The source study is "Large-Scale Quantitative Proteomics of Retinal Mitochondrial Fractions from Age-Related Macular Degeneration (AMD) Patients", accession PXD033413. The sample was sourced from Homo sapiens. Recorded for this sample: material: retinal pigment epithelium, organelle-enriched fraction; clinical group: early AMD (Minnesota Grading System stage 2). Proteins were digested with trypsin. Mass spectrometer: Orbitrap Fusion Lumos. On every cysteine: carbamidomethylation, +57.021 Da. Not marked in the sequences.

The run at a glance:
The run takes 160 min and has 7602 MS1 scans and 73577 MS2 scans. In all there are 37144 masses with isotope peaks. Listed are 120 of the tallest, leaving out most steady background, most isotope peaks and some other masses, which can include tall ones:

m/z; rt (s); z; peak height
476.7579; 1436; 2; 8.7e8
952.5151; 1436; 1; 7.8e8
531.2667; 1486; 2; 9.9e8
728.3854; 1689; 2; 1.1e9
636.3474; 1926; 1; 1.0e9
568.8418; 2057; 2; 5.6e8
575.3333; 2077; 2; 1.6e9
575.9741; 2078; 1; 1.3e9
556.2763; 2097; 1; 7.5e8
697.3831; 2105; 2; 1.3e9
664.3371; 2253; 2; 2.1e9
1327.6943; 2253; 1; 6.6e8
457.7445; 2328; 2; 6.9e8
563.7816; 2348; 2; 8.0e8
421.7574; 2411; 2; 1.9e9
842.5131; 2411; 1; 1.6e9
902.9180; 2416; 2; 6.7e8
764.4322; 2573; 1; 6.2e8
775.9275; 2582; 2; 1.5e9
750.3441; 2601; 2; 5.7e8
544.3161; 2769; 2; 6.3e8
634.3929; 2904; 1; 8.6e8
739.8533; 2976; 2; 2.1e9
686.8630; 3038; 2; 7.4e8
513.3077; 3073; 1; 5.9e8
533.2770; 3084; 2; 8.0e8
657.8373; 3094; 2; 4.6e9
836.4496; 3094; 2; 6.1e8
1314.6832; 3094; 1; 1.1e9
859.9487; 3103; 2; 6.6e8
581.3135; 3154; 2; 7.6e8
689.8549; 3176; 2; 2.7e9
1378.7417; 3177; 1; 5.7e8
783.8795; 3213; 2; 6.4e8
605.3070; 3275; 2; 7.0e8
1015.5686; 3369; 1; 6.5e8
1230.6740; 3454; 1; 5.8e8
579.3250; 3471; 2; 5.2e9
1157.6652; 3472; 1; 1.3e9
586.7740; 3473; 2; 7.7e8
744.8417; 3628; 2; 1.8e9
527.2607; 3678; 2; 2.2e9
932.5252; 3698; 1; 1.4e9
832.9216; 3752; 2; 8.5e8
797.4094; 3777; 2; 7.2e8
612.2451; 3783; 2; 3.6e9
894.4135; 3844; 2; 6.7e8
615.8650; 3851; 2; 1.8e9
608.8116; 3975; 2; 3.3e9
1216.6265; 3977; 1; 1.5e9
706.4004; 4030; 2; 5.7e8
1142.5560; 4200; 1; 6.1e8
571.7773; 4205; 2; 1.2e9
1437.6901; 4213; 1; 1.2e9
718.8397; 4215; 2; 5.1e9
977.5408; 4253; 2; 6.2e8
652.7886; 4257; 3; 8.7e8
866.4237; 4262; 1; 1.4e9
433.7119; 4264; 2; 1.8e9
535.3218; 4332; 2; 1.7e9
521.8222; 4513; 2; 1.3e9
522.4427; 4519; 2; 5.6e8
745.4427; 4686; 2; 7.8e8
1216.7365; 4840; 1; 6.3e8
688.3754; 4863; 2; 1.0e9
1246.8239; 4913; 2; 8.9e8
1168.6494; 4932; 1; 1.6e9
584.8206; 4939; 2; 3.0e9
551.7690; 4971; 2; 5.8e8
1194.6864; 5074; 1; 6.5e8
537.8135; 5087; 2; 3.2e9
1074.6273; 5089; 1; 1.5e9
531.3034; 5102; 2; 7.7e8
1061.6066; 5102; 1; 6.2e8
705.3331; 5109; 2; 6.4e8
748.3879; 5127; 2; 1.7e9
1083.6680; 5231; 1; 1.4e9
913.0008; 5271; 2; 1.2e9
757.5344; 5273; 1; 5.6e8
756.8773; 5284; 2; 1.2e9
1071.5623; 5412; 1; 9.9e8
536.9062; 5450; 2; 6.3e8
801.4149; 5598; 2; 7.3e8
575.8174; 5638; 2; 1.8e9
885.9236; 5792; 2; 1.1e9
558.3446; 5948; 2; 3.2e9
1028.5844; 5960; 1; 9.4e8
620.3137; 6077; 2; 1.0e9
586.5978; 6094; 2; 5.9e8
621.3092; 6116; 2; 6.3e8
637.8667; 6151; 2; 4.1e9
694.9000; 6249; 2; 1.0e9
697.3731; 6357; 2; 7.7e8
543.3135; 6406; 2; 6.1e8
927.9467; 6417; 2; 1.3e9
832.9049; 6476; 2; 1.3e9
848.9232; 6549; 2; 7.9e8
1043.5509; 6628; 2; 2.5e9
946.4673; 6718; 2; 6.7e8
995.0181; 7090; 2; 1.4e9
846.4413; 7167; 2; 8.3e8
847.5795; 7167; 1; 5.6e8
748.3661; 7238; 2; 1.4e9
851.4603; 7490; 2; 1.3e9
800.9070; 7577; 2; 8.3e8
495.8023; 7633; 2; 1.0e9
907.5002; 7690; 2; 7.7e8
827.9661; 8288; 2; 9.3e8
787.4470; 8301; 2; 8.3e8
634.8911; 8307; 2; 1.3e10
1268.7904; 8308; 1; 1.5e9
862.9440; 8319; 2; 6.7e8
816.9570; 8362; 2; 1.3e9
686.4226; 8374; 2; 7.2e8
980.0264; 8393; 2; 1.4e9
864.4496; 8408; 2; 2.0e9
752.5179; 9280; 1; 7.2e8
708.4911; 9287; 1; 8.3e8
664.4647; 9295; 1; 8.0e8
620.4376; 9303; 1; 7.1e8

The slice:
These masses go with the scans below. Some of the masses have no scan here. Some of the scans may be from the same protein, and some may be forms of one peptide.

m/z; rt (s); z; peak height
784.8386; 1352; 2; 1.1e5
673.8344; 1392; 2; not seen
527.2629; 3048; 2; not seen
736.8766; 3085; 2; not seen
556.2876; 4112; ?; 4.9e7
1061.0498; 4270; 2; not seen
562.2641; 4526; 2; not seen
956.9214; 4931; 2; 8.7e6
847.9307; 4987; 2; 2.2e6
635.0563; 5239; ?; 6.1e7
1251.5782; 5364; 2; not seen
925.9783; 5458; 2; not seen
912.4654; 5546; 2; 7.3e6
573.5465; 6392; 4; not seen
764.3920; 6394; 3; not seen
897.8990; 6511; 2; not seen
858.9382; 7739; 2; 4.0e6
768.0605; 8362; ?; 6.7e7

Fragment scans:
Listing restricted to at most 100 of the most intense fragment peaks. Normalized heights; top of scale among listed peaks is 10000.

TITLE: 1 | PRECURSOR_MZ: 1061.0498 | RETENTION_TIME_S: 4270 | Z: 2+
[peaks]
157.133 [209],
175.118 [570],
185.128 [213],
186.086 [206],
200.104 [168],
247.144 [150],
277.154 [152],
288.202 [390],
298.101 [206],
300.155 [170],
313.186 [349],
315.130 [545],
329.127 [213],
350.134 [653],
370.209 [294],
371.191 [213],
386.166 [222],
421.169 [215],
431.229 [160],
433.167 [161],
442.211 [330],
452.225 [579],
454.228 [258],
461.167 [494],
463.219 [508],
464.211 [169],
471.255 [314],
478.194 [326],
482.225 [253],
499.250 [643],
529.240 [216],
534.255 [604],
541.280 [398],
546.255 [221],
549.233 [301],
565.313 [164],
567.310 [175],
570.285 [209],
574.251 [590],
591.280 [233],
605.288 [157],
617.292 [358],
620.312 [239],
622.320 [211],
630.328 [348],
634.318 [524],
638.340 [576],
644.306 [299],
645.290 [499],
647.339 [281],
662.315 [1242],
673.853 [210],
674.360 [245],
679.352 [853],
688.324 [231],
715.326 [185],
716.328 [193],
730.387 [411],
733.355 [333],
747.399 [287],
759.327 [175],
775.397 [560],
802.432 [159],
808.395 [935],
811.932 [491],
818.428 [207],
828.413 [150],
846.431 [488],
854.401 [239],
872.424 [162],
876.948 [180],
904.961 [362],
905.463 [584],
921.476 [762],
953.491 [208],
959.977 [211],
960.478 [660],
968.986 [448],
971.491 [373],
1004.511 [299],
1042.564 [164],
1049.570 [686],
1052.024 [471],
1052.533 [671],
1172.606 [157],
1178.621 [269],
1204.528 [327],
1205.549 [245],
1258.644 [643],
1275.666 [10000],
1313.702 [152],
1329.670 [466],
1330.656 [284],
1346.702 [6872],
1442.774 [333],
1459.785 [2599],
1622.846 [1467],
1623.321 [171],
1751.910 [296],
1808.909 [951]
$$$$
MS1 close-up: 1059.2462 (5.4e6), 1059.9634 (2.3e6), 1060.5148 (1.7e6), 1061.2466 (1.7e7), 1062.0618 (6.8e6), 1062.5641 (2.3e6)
What it could be:
* LAQGEYIAPEKIENIYNR | confident, 99%
Assignments: a2 (157.133), y1 (175.118), b2 (185.128), int(QG) (186.086), int(AQ) (200.104), int(YI) (277.154), b3 (313.186), int(QGE) (315.130), int(GEY) (350.134), b4 (370.209), int(AQGE) (386.166), y3 (452.225), int(GEYI) (463.219), a5 (471.255), int(QGEY) (478.194), b5-NH3 (482.225), b5 (499.250), y4 (565.313), a6 (634.318), y10++ (638.340), b6-H2O (644.306), b6-NH3 (645.290), b6 (662.315), y11++ (673.853), y11++ isotope (674.360), y5 (679.352), y12++ (730.387), a7 (747.399), b7 (775.397), y6 (808.395), y13++ (811.932), b8-H2O (828.413), b8 (846.431), y15++ (904.961), y15++ isotope (905.463), y7 (921.476), y16-H2O++ (959.977), y16-NH3++ (960.478), y16++ (968.986), y17++ (1004.511), y8 (1049.570), precursor-NH3++ (1052.533), y9 (1178.621), y10-NH3 (1258.644), y10 (1275.666), b12 (1313.702), y11-NH3 (1329.670), y11 (1346.702), b13 (1442.774), y12 (1459.785), y13 (1622.846), y14 (1751.910), y15 (1808.909)

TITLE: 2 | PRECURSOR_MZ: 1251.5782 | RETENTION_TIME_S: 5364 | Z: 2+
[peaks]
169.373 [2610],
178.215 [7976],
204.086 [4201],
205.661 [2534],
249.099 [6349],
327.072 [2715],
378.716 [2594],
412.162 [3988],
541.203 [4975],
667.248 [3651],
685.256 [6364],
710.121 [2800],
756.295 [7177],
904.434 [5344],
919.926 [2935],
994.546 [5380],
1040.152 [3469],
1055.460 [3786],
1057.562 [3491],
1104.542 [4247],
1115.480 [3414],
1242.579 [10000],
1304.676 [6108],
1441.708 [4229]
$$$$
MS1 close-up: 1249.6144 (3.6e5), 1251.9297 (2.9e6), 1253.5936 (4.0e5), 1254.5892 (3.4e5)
What it could be:
* [Gln->pyro-Glu]-QHYESGAASFHSLSLHMQDFVK | probable, 90%
Assignments: b2 (249.099), b3 (412.162), b4 (541.203), b6-H2O (667.248), b6 (685.256), b7 (756.295), y7 (904.434), b19++ (1055.460), y9 (1104.542), precursor-H2O++ (1242.579), y11 (1304.676)

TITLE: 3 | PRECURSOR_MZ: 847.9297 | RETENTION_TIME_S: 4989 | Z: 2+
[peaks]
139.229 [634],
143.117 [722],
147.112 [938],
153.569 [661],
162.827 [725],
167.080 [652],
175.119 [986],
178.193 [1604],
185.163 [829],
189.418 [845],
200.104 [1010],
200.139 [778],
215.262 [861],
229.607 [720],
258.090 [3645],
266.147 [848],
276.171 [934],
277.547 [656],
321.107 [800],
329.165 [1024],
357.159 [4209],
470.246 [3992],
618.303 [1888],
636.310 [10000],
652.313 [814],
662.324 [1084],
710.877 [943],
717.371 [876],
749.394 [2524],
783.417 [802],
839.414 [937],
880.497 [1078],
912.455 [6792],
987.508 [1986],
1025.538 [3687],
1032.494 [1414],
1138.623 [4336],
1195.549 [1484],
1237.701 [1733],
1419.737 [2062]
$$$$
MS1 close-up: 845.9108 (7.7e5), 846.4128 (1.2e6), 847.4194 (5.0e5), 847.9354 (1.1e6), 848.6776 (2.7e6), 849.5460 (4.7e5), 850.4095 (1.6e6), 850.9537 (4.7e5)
What it could be:
* EAPCVLIYIPD[Dehydrated]GHTK | possible, 60%
* EAPCVLIYIPDGHT[Dehydrated]K | unlikely, 25%
The doubt is over which residue is modified.
Assignments (first sequence): y1 (147.112), int(PC) (258.090), int(PCV) (357.159), y6-H2O (618.303), y6 (636.310), b6-H2O (652.313), y7 (749.394), precursor-NH3++ (839.414), y8 (912.455), y9 (1025.538), y10 (1138.623), y11 (1237.701)

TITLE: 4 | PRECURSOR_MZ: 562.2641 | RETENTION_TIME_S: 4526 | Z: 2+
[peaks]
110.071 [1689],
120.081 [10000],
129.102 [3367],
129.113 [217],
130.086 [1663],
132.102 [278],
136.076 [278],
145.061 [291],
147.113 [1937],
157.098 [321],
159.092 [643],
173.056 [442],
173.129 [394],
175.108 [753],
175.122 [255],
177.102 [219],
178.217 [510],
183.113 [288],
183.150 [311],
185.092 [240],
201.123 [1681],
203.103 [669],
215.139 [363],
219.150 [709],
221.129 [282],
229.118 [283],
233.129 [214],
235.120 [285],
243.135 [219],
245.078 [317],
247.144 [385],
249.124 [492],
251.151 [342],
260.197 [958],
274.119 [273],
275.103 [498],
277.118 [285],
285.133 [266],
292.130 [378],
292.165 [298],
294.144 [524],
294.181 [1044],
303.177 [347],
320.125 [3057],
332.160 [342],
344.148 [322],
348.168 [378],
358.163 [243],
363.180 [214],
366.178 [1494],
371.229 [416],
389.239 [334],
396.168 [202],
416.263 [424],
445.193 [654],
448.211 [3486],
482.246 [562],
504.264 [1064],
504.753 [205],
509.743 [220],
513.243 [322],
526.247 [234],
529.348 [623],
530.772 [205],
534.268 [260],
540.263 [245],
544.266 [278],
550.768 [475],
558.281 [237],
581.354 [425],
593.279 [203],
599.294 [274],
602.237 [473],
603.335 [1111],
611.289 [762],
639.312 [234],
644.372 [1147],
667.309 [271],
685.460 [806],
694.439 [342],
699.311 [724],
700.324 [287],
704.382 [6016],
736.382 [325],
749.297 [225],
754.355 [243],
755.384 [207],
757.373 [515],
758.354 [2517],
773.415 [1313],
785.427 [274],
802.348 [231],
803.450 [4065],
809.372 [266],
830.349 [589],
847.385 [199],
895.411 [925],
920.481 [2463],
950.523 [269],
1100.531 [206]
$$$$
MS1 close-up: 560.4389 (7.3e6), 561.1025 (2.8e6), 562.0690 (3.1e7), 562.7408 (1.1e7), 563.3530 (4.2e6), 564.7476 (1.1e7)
What it could be:
* DLHFEGMFK | confident, 99%
Assignments: imm H (110.071), imm F (120.081), y1-H2O (129.102), y1-NH3 (130.086), y1 (147.113), a2 (201.123), b2 (229.118), y2 (294.181), b3-H2O (348.168), b3 (366.178), y7++ (448.211), y4 (482.246), y8++ (504.753), b4 (513.243), y5-H2O (593.279), y5 (611.289), b6 (699.311), y6 (758.354), b7 (830.349), y7 (895.411)
Looks chimeric with: TTFEDLIQR [z=2] - b2 (203.103), y2 (303.177), y3 (416.263), y4 (529.348), y5 (644.372), y6 (773.415), y7 (920.481)

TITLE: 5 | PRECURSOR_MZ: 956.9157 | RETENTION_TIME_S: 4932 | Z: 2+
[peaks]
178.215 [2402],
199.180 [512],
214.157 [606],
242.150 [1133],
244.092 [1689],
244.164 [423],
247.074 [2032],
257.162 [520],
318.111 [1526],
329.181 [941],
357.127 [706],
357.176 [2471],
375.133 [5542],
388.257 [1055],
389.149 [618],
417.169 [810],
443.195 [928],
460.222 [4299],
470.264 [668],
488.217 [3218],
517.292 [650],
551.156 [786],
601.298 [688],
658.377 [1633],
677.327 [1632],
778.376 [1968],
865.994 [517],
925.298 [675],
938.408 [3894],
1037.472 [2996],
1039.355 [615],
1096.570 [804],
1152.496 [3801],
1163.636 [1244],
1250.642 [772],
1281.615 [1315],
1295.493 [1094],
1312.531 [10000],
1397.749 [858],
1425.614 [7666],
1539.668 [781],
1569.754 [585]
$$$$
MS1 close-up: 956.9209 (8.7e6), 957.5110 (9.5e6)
What it could be:
* MDAGIICDVCTCELQK | confident, 99%
Assignments: int(LQ-CO) (214.157), int(LQ) (242.150), int(DAG) (244.092), b2 (247.074), y2-H2O (257.162), b3 (318.111), int(DAGI) (357.176), b4 (375.133), y3 (388.257), int(ICD) (389.149), a5 (460.222), b5 (488.217), y4 (517.292), int(CTCE) (551.156), b6 (601.298), y5 (677.327), y6 (778.376), y7 (938.408), y8 (1037.472), y9 (1152.496), y10-NH3 (1295.493), y10 (1312.531), y11 (1425.614)

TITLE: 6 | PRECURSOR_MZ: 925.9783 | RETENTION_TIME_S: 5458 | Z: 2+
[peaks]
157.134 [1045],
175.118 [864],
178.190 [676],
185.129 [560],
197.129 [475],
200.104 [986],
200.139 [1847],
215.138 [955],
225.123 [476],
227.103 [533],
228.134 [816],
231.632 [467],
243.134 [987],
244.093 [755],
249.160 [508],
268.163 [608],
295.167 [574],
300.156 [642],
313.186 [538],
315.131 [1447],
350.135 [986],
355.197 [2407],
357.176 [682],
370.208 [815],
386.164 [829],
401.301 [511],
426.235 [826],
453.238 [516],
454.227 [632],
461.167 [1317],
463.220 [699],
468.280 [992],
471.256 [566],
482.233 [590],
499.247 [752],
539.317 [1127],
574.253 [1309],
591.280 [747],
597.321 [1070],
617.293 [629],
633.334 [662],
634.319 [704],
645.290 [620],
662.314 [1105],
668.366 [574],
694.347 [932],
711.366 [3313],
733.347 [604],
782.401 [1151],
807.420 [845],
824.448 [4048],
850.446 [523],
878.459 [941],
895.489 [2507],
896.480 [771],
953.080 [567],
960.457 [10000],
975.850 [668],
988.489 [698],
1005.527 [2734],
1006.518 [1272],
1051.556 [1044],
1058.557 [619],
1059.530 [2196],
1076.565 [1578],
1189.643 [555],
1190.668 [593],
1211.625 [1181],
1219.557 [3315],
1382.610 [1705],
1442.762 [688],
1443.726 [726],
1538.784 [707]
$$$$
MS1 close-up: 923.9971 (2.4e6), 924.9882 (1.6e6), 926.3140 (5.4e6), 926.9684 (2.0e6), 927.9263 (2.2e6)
Relative to scan 1, this peptide measures about 270.14 Da lighter. Shared peaks include that scan's b2, b3, b4, b5, b6 and b13. Shifted by that mass: scan 1's y4 to 295.167 (y2 here), y10 to 1005.527 (y8 here), y11 to 1076.565 (y9 here), y12 to 1189.643 (y10 here), y15 to 1538.784 (y13 here).
What it could be:
* LAQGEYIAPEKIENIY | confident, 99%
Assignments: a2 (157.134), b2 (185.129), y2 (295.167), b3 (313.186), int(QGE) (315.131), int(GEY) (350.135), int(PEK) (355.197), int(IEN) (357.176), b4 (370.208), int(APEK) (426.235), int(GEYI) (463.220), int(PEKI) (468.280), a5 (471.256), b5-NH3 (482.233), b5 (499.247), int(PEKIE) (597.321), y5-H2O (633.334), y5-NH3 (634.319), b6-NH3 (645.290), b6 (662.314), int(PEKIEN) (711.366), y8-NH3 (988.489), y8 (1005.527), y9-H2O (1058.557), y9-NH3 (1059.530), y9 (1076.565), y10 (1189.643), b13 (1442.762), y13 (1538.784)

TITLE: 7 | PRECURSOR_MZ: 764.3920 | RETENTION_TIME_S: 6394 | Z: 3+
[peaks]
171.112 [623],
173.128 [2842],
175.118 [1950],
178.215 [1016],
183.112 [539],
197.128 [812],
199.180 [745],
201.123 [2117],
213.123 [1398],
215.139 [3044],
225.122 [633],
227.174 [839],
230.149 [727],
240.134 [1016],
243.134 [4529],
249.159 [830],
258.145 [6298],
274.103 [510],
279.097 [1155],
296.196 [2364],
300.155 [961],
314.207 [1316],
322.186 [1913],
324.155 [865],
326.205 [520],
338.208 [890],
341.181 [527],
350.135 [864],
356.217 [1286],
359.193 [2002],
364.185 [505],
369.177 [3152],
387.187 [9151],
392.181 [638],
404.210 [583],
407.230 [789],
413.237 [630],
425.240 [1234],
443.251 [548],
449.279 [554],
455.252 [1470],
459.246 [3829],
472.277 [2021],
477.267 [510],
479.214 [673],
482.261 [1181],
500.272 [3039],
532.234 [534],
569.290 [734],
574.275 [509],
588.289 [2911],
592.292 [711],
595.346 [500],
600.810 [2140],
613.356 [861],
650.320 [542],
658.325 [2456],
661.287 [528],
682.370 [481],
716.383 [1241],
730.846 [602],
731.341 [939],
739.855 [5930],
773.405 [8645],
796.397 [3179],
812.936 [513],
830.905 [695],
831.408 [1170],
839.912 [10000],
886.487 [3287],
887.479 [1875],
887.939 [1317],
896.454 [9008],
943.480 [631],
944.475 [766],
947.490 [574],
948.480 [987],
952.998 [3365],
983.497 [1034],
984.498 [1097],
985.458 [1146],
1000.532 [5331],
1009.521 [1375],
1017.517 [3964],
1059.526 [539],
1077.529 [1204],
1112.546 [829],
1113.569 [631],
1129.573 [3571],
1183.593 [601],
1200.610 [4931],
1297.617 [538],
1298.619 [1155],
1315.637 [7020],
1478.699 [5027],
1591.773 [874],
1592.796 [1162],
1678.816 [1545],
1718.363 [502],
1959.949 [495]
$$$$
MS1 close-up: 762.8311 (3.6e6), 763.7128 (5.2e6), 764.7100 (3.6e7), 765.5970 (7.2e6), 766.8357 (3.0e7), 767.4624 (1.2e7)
What it could be:
* SGIEILSLYDAENLGKEHFR | confident, 99%
Assignments: int(GI) (171.112), int(LS-CO) (173.128), y1 (175.118), int(LS-H2O) (183.112), int(IL-CO) (199.180), int(LS) (201.123), int(IE-CO) (215.139), int(IE-H2O) (225.122), int(IL) (227.174), a3 (230.149), b3-H2O (240.134), int(IE) (243.134), b3 (258.145), int(YD) (279.097), int(ILS-H2O) (296.196), int(GIE) (300.155), int(ILS) (314.207), y2 (322.186), int(IEI-H2O) (338.208), int(YDA) (350.135), int(IEI) (356.217), a4 (359.193), int(SLY) (364.185), b4-H2O (369.177), b4 (387.187), int(LYD) (392.181), int(GIEI) (413.237), int(EILS) (443.251), y3 (459.246), a5 (472.277), int(LSLY) (477.267), int(SLYD) (479.214), b5-H2O (482.261), b5 (500.272), y4 (588.289), y10-NH3++ (592.292), b6-H2O (595.346), y10++ (600.810), b6 (613.356), y11++ (658.325), b7-H2O (682.370), y5 (716.383), y12-H2O++ (730.846), y12-NH3++ (731.341), y12++ (739.855), y6 (773.405), y13++ (796.397), y14-H2O++ (830.905), y14-H2O++ isotope (831.408), y14++ (839.912), y7 (886.487), y15-NH3++ (887.939), y15++ (896.454), y16-NH3++ (944.475), y16++ (952.998), y8-NH3 (983.497), y8-NH3 isotope (984.498), y8 (1000.532), y17++ (1017.517), y9-NH3 (1112.546), y9 (1129.573), y10-NH3 (1183.593), y10 (1200.610), y11-H2O (1297.617), y11-NH3 (1298.619), y11 (1315.637), y12 (1478.699), y13 (1591.773), y14 (1678.816)

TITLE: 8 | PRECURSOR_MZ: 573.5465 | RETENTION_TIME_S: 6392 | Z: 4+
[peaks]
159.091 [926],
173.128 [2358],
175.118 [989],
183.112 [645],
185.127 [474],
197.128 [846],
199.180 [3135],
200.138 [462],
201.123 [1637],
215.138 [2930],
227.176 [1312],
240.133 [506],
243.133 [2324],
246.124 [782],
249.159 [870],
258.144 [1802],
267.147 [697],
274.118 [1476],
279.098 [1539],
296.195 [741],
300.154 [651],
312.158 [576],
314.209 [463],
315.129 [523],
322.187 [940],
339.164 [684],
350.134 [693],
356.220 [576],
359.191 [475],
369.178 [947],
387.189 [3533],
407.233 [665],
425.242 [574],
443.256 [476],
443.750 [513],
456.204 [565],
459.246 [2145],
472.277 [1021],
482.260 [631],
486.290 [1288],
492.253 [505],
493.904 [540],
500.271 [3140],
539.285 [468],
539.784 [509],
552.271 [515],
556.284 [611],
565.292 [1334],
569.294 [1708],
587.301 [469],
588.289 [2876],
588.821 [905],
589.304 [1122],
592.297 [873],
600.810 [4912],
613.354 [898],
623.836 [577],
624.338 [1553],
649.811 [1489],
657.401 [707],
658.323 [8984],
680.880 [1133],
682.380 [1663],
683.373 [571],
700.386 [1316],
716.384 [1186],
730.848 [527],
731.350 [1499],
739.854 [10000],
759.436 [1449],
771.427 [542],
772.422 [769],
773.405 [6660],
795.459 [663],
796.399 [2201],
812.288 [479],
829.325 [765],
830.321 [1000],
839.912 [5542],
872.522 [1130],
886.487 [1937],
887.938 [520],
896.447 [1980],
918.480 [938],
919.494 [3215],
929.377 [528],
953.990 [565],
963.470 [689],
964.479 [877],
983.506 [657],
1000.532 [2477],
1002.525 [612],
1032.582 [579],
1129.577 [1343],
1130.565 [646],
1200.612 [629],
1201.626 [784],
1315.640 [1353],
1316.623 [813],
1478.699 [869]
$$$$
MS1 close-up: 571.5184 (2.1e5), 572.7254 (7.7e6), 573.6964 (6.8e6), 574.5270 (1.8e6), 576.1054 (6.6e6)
The same neutral mass as scan 7, in a different charge state and at about the same time. Shared peaks include scan 7's y10++, y11, y11++, y12, y12++, y13++, y14++ and y15++.
What it could be:
* SGIEILSLYDAENLGKEHFR | confident, 99%
Assignments: int(LS-CO) (173.128), y1 (175.118), int(LS-H2O) (183.112), int(IL-CO) (199.180), int(LS) (201.123), int(IE-CO) (215.138), int(IL) (227.176), b3-H2O (240.133), int(IE) (243.133), b3 (258.144), int(YD) (279.098), int(ILS-H2O) (296.195), int(GIE) (300.154), int(ILS) (314.209), int(AEN) (315.129), y2 (322.187), int(YDA) (350.134), int(IEI) (356.220), a4 (359.191), b4-H2O (369.178), b4 (387.189), y7++ (443.750), y3 (459.246), a5 (472.277), b5-H2O (482.260), y8-NH3++ (492.253), b5 (500.271), y9-H2O++ (556.284), y9++ (565.292), precursor-NH3++++ (569.294), y4 (588.289), y10-NH3++ (592.297), y10++ (600.810), b6 (613.354), y11-NH3++ (649.811), y11++ (658.323), b7-H2O (682.380), b7 (700.386), y5 (716.384), y12-H2O++ (730.848), y12++ (739.854), y6 (773.405), b8-H2O (795.459), y13++ (796.399), y14++ (839.912), y7 (886.487), y15-NH3++ (887.938), y15++ (896.447), y8-NH3 (983.506), y8 (1000.532), y9 (1129.577), y10 (1200.612), y11 (1315.640), y12 (1478.699)

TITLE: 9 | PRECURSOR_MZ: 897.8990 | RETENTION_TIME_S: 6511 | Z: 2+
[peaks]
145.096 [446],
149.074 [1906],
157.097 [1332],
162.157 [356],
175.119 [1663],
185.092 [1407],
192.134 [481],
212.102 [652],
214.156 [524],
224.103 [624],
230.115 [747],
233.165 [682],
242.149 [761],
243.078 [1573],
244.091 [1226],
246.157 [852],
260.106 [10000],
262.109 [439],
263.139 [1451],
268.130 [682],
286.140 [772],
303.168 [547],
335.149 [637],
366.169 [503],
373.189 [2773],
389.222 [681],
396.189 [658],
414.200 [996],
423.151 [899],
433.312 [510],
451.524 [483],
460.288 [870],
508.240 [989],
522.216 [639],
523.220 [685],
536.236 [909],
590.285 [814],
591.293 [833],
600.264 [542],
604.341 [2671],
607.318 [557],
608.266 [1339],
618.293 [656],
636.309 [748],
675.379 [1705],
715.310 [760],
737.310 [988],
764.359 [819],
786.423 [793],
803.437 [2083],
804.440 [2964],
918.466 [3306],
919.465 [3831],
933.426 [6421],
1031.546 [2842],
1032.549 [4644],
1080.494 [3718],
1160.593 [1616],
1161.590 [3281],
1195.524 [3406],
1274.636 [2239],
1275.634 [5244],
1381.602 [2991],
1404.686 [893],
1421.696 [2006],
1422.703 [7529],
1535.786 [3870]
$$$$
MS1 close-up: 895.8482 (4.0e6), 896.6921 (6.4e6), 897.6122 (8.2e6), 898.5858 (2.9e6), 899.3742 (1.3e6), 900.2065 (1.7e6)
What it could be:
* SPTQWDFPVELCCR | confident, 99%
Assignments: a2 (157.097), y1 (175.119), b2 (185.092), b3-H2O (268.130), b3 (286.140), y2 (335.149), b4-H2O (396.189), b4 (414.200), y4 (608.266), b6 (715.310), y5 (737.310), y7 (933.426), y8 (1080.494), y9 (1195.524), y10 (1381.602)

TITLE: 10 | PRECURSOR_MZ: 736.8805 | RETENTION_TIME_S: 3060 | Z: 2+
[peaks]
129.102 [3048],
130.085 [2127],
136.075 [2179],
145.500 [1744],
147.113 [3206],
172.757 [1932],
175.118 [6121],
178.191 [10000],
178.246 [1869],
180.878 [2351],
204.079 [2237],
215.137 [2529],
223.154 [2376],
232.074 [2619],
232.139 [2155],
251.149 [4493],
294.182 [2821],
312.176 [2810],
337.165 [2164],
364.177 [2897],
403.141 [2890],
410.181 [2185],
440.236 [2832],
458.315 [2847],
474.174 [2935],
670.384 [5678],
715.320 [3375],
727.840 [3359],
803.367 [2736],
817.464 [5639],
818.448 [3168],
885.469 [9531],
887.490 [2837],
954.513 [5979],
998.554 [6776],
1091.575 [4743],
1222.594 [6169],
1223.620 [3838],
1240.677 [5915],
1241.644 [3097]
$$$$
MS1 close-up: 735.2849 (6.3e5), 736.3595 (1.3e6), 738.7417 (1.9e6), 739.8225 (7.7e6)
What it could be:
* HLMHHFPDLLGR | confident, 99%
Assignments: y1 (175.118), a2 (223.154), y2 (232.139), b2 (251.149), b3-H2O (364.177), y4 (458.315), y6 (670.384), b6 (803.367), y7 (817.464), y8 (954.513), y9 (1091.575), y10 (1222.594), b10-H2O (1223.620), b10 (1241.644)
Looks chimeric with: ACNQLGQFLQHR [z=2] - b2 (232.074), y2 (312.176), y3 (440.236), b4 (474.174), y7 (885.469), y8 (998.554)

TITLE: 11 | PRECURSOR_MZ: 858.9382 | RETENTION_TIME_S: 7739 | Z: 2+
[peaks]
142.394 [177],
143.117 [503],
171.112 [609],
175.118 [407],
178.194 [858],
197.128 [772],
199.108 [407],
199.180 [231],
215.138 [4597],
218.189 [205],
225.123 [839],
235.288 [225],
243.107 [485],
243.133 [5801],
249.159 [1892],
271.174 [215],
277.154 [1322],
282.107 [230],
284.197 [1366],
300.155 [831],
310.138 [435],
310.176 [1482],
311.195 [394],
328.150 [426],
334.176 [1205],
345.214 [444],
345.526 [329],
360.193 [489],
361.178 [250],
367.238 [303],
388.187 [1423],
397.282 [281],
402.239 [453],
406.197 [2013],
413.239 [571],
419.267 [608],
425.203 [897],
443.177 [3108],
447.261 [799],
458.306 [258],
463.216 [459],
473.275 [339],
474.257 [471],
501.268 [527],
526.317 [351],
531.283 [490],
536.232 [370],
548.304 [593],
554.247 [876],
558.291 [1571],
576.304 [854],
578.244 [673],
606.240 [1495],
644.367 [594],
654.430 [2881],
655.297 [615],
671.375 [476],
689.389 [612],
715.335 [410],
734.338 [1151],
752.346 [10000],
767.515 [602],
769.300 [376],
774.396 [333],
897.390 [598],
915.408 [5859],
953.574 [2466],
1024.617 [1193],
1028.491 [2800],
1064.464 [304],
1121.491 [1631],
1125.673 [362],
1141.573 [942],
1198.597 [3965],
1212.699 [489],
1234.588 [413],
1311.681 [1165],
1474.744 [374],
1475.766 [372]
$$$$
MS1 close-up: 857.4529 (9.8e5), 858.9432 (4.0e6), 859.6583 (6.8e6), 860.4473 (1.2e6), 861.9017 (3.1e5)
What it could be:
* ELYLGLLYPTEDYK | confident, 99%
Assignments: int(LG-CO) (143.117), int(LG) (171.112), int(PT) (199.108), a2 (215.138), b2-H2O (225.123), b2 (243.133), int(LY-CO) (249.159), int(LY) (277.154), int(LGL) (284.197), int(PTE-H2O) (310.138), y2 (310.176), int(PTE) (328.150), int(YLG) (334.176), b3-H2O (388.187), int(LGLL) (397.282), b3 (406.197), y3 (425.203), int(PTED) (443.177), int(LYLG) (447.261), b4-H2O (501.268), y4-H2O (536.232), a5 (548.304), y4 (554.247), b5-H2O (558.291), b5 (576.304), int(PTEDY) (606.240), y5 (655.297), b6-H2O (671.375), b6 (689.389), y6-H2O (734.338), y6 (752.346), y7-H2O (897.390), y7 (915.408), y8 (1028.491), y9 (1141.573), y10 (1198.597), y11 (1311.681), y12 (1474.744)
Looks chimeric with: TFSHELSDFGLESTAGEIPVVAIR [z=3] - y1 (175.118), y4 (458.306), y6 (654.430), b6 (715.335), y7 (767.515), y9 (953.574), y10 (1024.617), b9 (1064.464), b10 (1121.491), y12 (1212.699)

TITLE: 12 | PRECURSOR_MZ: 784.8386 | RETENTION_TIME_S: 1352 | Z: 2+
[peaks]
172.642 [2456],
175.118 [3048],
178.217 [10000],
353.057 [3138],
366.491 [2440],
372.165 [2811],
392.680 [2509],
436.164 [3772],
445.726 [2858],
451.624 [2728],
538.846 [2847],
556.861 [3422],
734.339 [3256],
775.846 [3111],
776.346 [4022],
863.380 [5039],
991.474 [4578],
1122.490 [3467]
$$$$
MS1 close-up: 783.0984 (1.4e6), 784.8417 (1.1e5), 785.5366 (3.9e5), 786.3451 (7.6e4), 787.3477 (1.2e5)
What it could be:
* ESTEMKEETAEER | probable, 90%
Assignments: y1 (175.118), y6 (734.339), precursor-H2O++ (775.846), precursor-NH3++ (776.346), y7 (863.380), y8 (991.474), y9 (1122.490)

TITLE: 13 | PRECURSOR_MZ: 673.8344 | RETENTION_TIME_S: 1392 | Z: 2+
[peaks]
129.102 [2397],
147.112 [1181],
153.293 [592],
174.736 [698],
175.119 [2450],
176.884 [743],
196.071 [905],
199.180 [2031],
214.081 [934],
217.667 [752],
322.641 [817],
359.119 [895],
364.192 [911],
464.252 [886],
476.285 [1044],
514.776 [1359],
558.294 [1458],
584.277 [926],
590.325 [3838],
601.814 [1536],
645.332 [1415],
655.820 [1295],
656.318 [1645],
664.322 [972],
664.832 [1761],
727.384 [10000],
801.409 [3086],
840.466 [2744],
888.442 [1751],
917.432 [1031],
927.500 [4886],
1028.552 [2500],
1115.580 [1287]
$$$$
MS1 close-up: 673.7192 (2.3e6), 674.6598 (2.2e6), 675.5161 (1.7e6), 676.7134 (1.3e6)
What it could be:
* GSSSTSLHNSTIR | confident, 99%
Assignments: y1 (175.119), b3-H2O (214.081), y6++ (364.192), y8++ (464.252), y4 (476.285), y9++ (514.776), y10++ (558.294), y5 (590.325), y11++ (601.814), y12++ (645.332), precursor-H2O++ (664.832), y6 (727.384), y7 (840.466), y8 (927.500), y9 (1028.552), y10 (1115.580)

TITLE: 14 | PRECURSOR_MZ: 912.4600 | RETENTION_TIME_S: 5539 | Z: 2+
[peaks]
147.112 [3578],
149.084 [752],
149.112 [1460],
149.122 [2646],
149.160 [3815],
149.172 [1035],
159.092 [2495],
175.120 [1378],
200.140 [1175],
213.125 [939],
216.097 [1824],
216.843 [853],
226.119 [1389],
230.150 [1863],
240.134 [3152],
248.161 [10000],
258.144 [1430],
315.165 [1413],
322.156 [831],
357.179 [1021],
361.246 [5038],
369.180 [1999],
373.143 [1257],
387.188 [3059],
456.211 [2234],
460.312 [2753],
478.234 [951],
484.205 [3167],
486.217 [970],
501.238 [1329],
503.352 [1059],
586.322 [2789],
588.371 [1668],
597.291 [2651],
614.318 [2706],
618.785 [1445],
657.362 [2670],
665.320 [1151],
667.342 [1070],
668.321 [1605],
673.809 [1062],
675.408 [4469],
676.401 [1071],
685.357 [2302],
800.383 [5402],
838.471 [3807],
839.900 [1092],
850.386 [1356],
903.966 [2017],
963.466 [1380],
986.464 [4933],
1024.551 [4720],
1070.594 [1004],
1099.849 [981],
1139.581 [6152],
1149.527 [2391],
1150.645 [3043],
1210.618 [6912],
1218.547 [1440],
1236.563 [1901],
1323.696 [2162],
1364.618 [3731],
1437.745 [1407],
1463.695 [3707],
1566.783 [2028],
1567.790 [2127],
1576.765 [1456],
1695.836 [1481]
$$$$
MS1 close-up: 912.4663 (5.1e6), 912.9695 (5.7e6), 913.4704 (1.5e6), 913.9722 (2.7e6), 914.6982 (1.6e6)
What it could be:
* KEENLADWYSQVITK | confident, 99%
Assignments: y1 (147.112), imm W (159.092), int(SQ) (216.097), a2 (230.150), b2-H2O (240.134), y2 (248.161), b2 (258.144), int(SQV) (315.165), int(ENL) (357.179), y3 (361.246), b3-H2O (369.180), b3 (387.188), y4 (460.312), int(YSQV) (478.234), b4-NH3 (484.205), b4 (501.238), a5 (586.322), y5 (588.371), b5-NH3 (597.291), b5 (614.318), b10++ (618.785), a6 (657.362), b6-H2O (667.342), b6-NH3 (668.321), b11-H2O++ (673.809), y6 (675.408), b6 (685.357), b7 (800.383), y7 (838.471), y14-NH3++ (839.900), precursor-NH3++ (903.966), b8 (986.464), y8 (1024.551), y9 (1139.581), b9 (1149.527), y10 (1210.618), b10-H2O (1218.547), b10 (1236.563), y11 (1323.696), b11 (1364.618), y12 (1437.745), b12 (1463.695), y13 (1566.783), y13 isotope (1567.790), b13 (1576.765), y14 (1695.836)

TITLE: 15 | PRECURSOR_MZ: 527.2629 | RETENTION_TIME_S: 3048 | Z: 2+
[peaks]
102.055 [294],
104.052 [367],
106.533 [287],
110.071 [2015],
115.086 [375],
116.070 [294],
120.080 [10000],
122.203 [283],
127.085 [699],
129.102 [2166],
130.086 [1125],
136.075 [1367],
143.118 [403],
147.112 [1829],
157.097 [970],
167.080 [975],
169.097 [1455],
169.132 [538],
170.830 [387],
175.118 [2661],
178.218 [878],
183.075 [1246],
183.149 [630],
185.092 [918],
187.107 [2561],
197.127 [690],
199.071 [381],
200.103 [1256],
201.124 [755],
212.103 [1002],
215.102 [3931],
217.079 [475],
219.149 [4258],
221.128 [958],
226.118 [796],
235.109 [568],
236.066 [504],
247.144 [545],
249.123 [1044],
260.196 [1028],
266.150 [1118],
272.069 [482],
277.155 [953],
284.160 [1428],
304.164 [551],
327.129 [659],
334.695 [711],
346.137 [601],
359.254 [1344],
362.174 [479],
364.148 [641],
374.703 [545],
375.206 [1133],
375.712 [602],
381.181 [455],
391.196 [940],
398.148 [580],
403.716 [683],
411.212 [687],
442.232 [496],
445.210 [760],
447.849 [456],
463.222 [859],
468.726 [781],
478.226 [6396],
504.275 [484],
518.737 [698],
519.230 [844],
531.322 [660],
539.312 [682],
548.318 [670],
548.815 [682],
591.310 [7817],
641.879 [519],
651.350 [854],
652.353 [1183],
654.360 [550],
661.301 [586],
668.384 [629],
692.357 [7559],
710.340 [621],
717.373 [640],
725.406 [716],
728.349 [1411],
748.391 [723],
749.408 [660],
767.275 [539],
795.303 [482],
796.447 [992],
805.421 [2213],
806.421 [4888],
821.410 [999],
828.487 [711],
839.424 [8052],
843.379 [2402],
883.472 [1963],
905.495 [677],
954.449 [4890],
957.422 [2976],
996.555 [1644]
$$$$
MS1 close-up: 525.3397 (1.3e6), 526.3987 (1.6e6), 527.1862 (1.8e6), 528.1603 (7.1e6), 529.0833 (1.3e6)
What it could be:
* VDFTLSSER | confident, 99%
Assignments: imm E (102.055), imm F (120.080), y1 (175.118), a2 (187.107), int(LS) (201.124), b2 (215.102), int(FT-CO) (221.128), int(FT) (249.123), y2 (304.164), int(DFT-H2O) (346.137), b3 (362.174), int(DFT) (364.148), y3 (391.196), y7-H2O++ (411.212), b4-H2O (445.210), b4 (463.222), y8-H2O++ (468.726), y4 (478.226), y5 (591.310), y6 (692.357), y7-H2O (821.410), y7 (839.424), y8 (954.449)

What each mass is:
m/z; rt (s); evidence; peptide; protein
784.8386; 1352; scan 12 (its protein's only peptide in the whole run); ESTEMKEETAEER; RNF123 (rests on one peptide)
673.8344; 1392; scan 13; GSSSTSLHNSTIR; SLC24A1
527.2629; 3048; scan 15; VDFTLSSER; C4B (or a close relative)
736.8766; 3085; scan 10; HLMHHFPDLLGR; MROH1
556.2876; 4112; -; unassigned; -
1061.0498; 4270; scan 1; LAQGEYIAPEKIENIYNR; ACSL5
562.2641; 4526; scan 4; DLHFEGMFK; EMC3
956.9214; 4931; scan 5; MDAGIICDVCTCELQK; ITGB4
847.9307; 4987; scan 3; EAPCVLIYIPD[Dehydrated]GHTK (site uncertain); EPRS1
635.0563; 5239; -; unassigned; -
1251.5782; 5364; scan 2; [Gln->pyro-Glu]-QHYESGAASFHSLSLHMQDFVK; PCYOX1L
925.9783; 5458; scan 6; LAQGEYIAPEKIENIY; ACSL5 (or a close relative)
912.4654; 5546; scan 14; KEENLADWYSQVITK; EPRS1
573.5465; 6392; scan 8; SGIEILSLYDAENLGKEHFR; ACSL5
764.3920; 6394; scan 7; SGIEILSLYDAENLGKEHFR; ACSL5
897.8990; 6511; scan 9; SPTQWDFPVELCCR; TRAPPC11
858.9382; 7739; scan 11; ELYLGLLYPTEDYK; TRAPPC2L
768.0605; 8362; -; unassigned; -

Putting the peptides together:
- Scans 1, 6, 7 and 8: 3 peptides of Long-chain-fatty-acid--CoA ligase 5 (ACSL5, Q9ULC5). These scans cover residues 226-245 and 547-564 of its 683 residues. 1 of the peptides could also come from a close relative.
- Scans 3 and 14: 2 peptides of Bifunctional glutamate/proline--tRNA ligase (EPRS1, P07814). These scans cover residues 694-708 and 1020-1034 of its 1512 residues.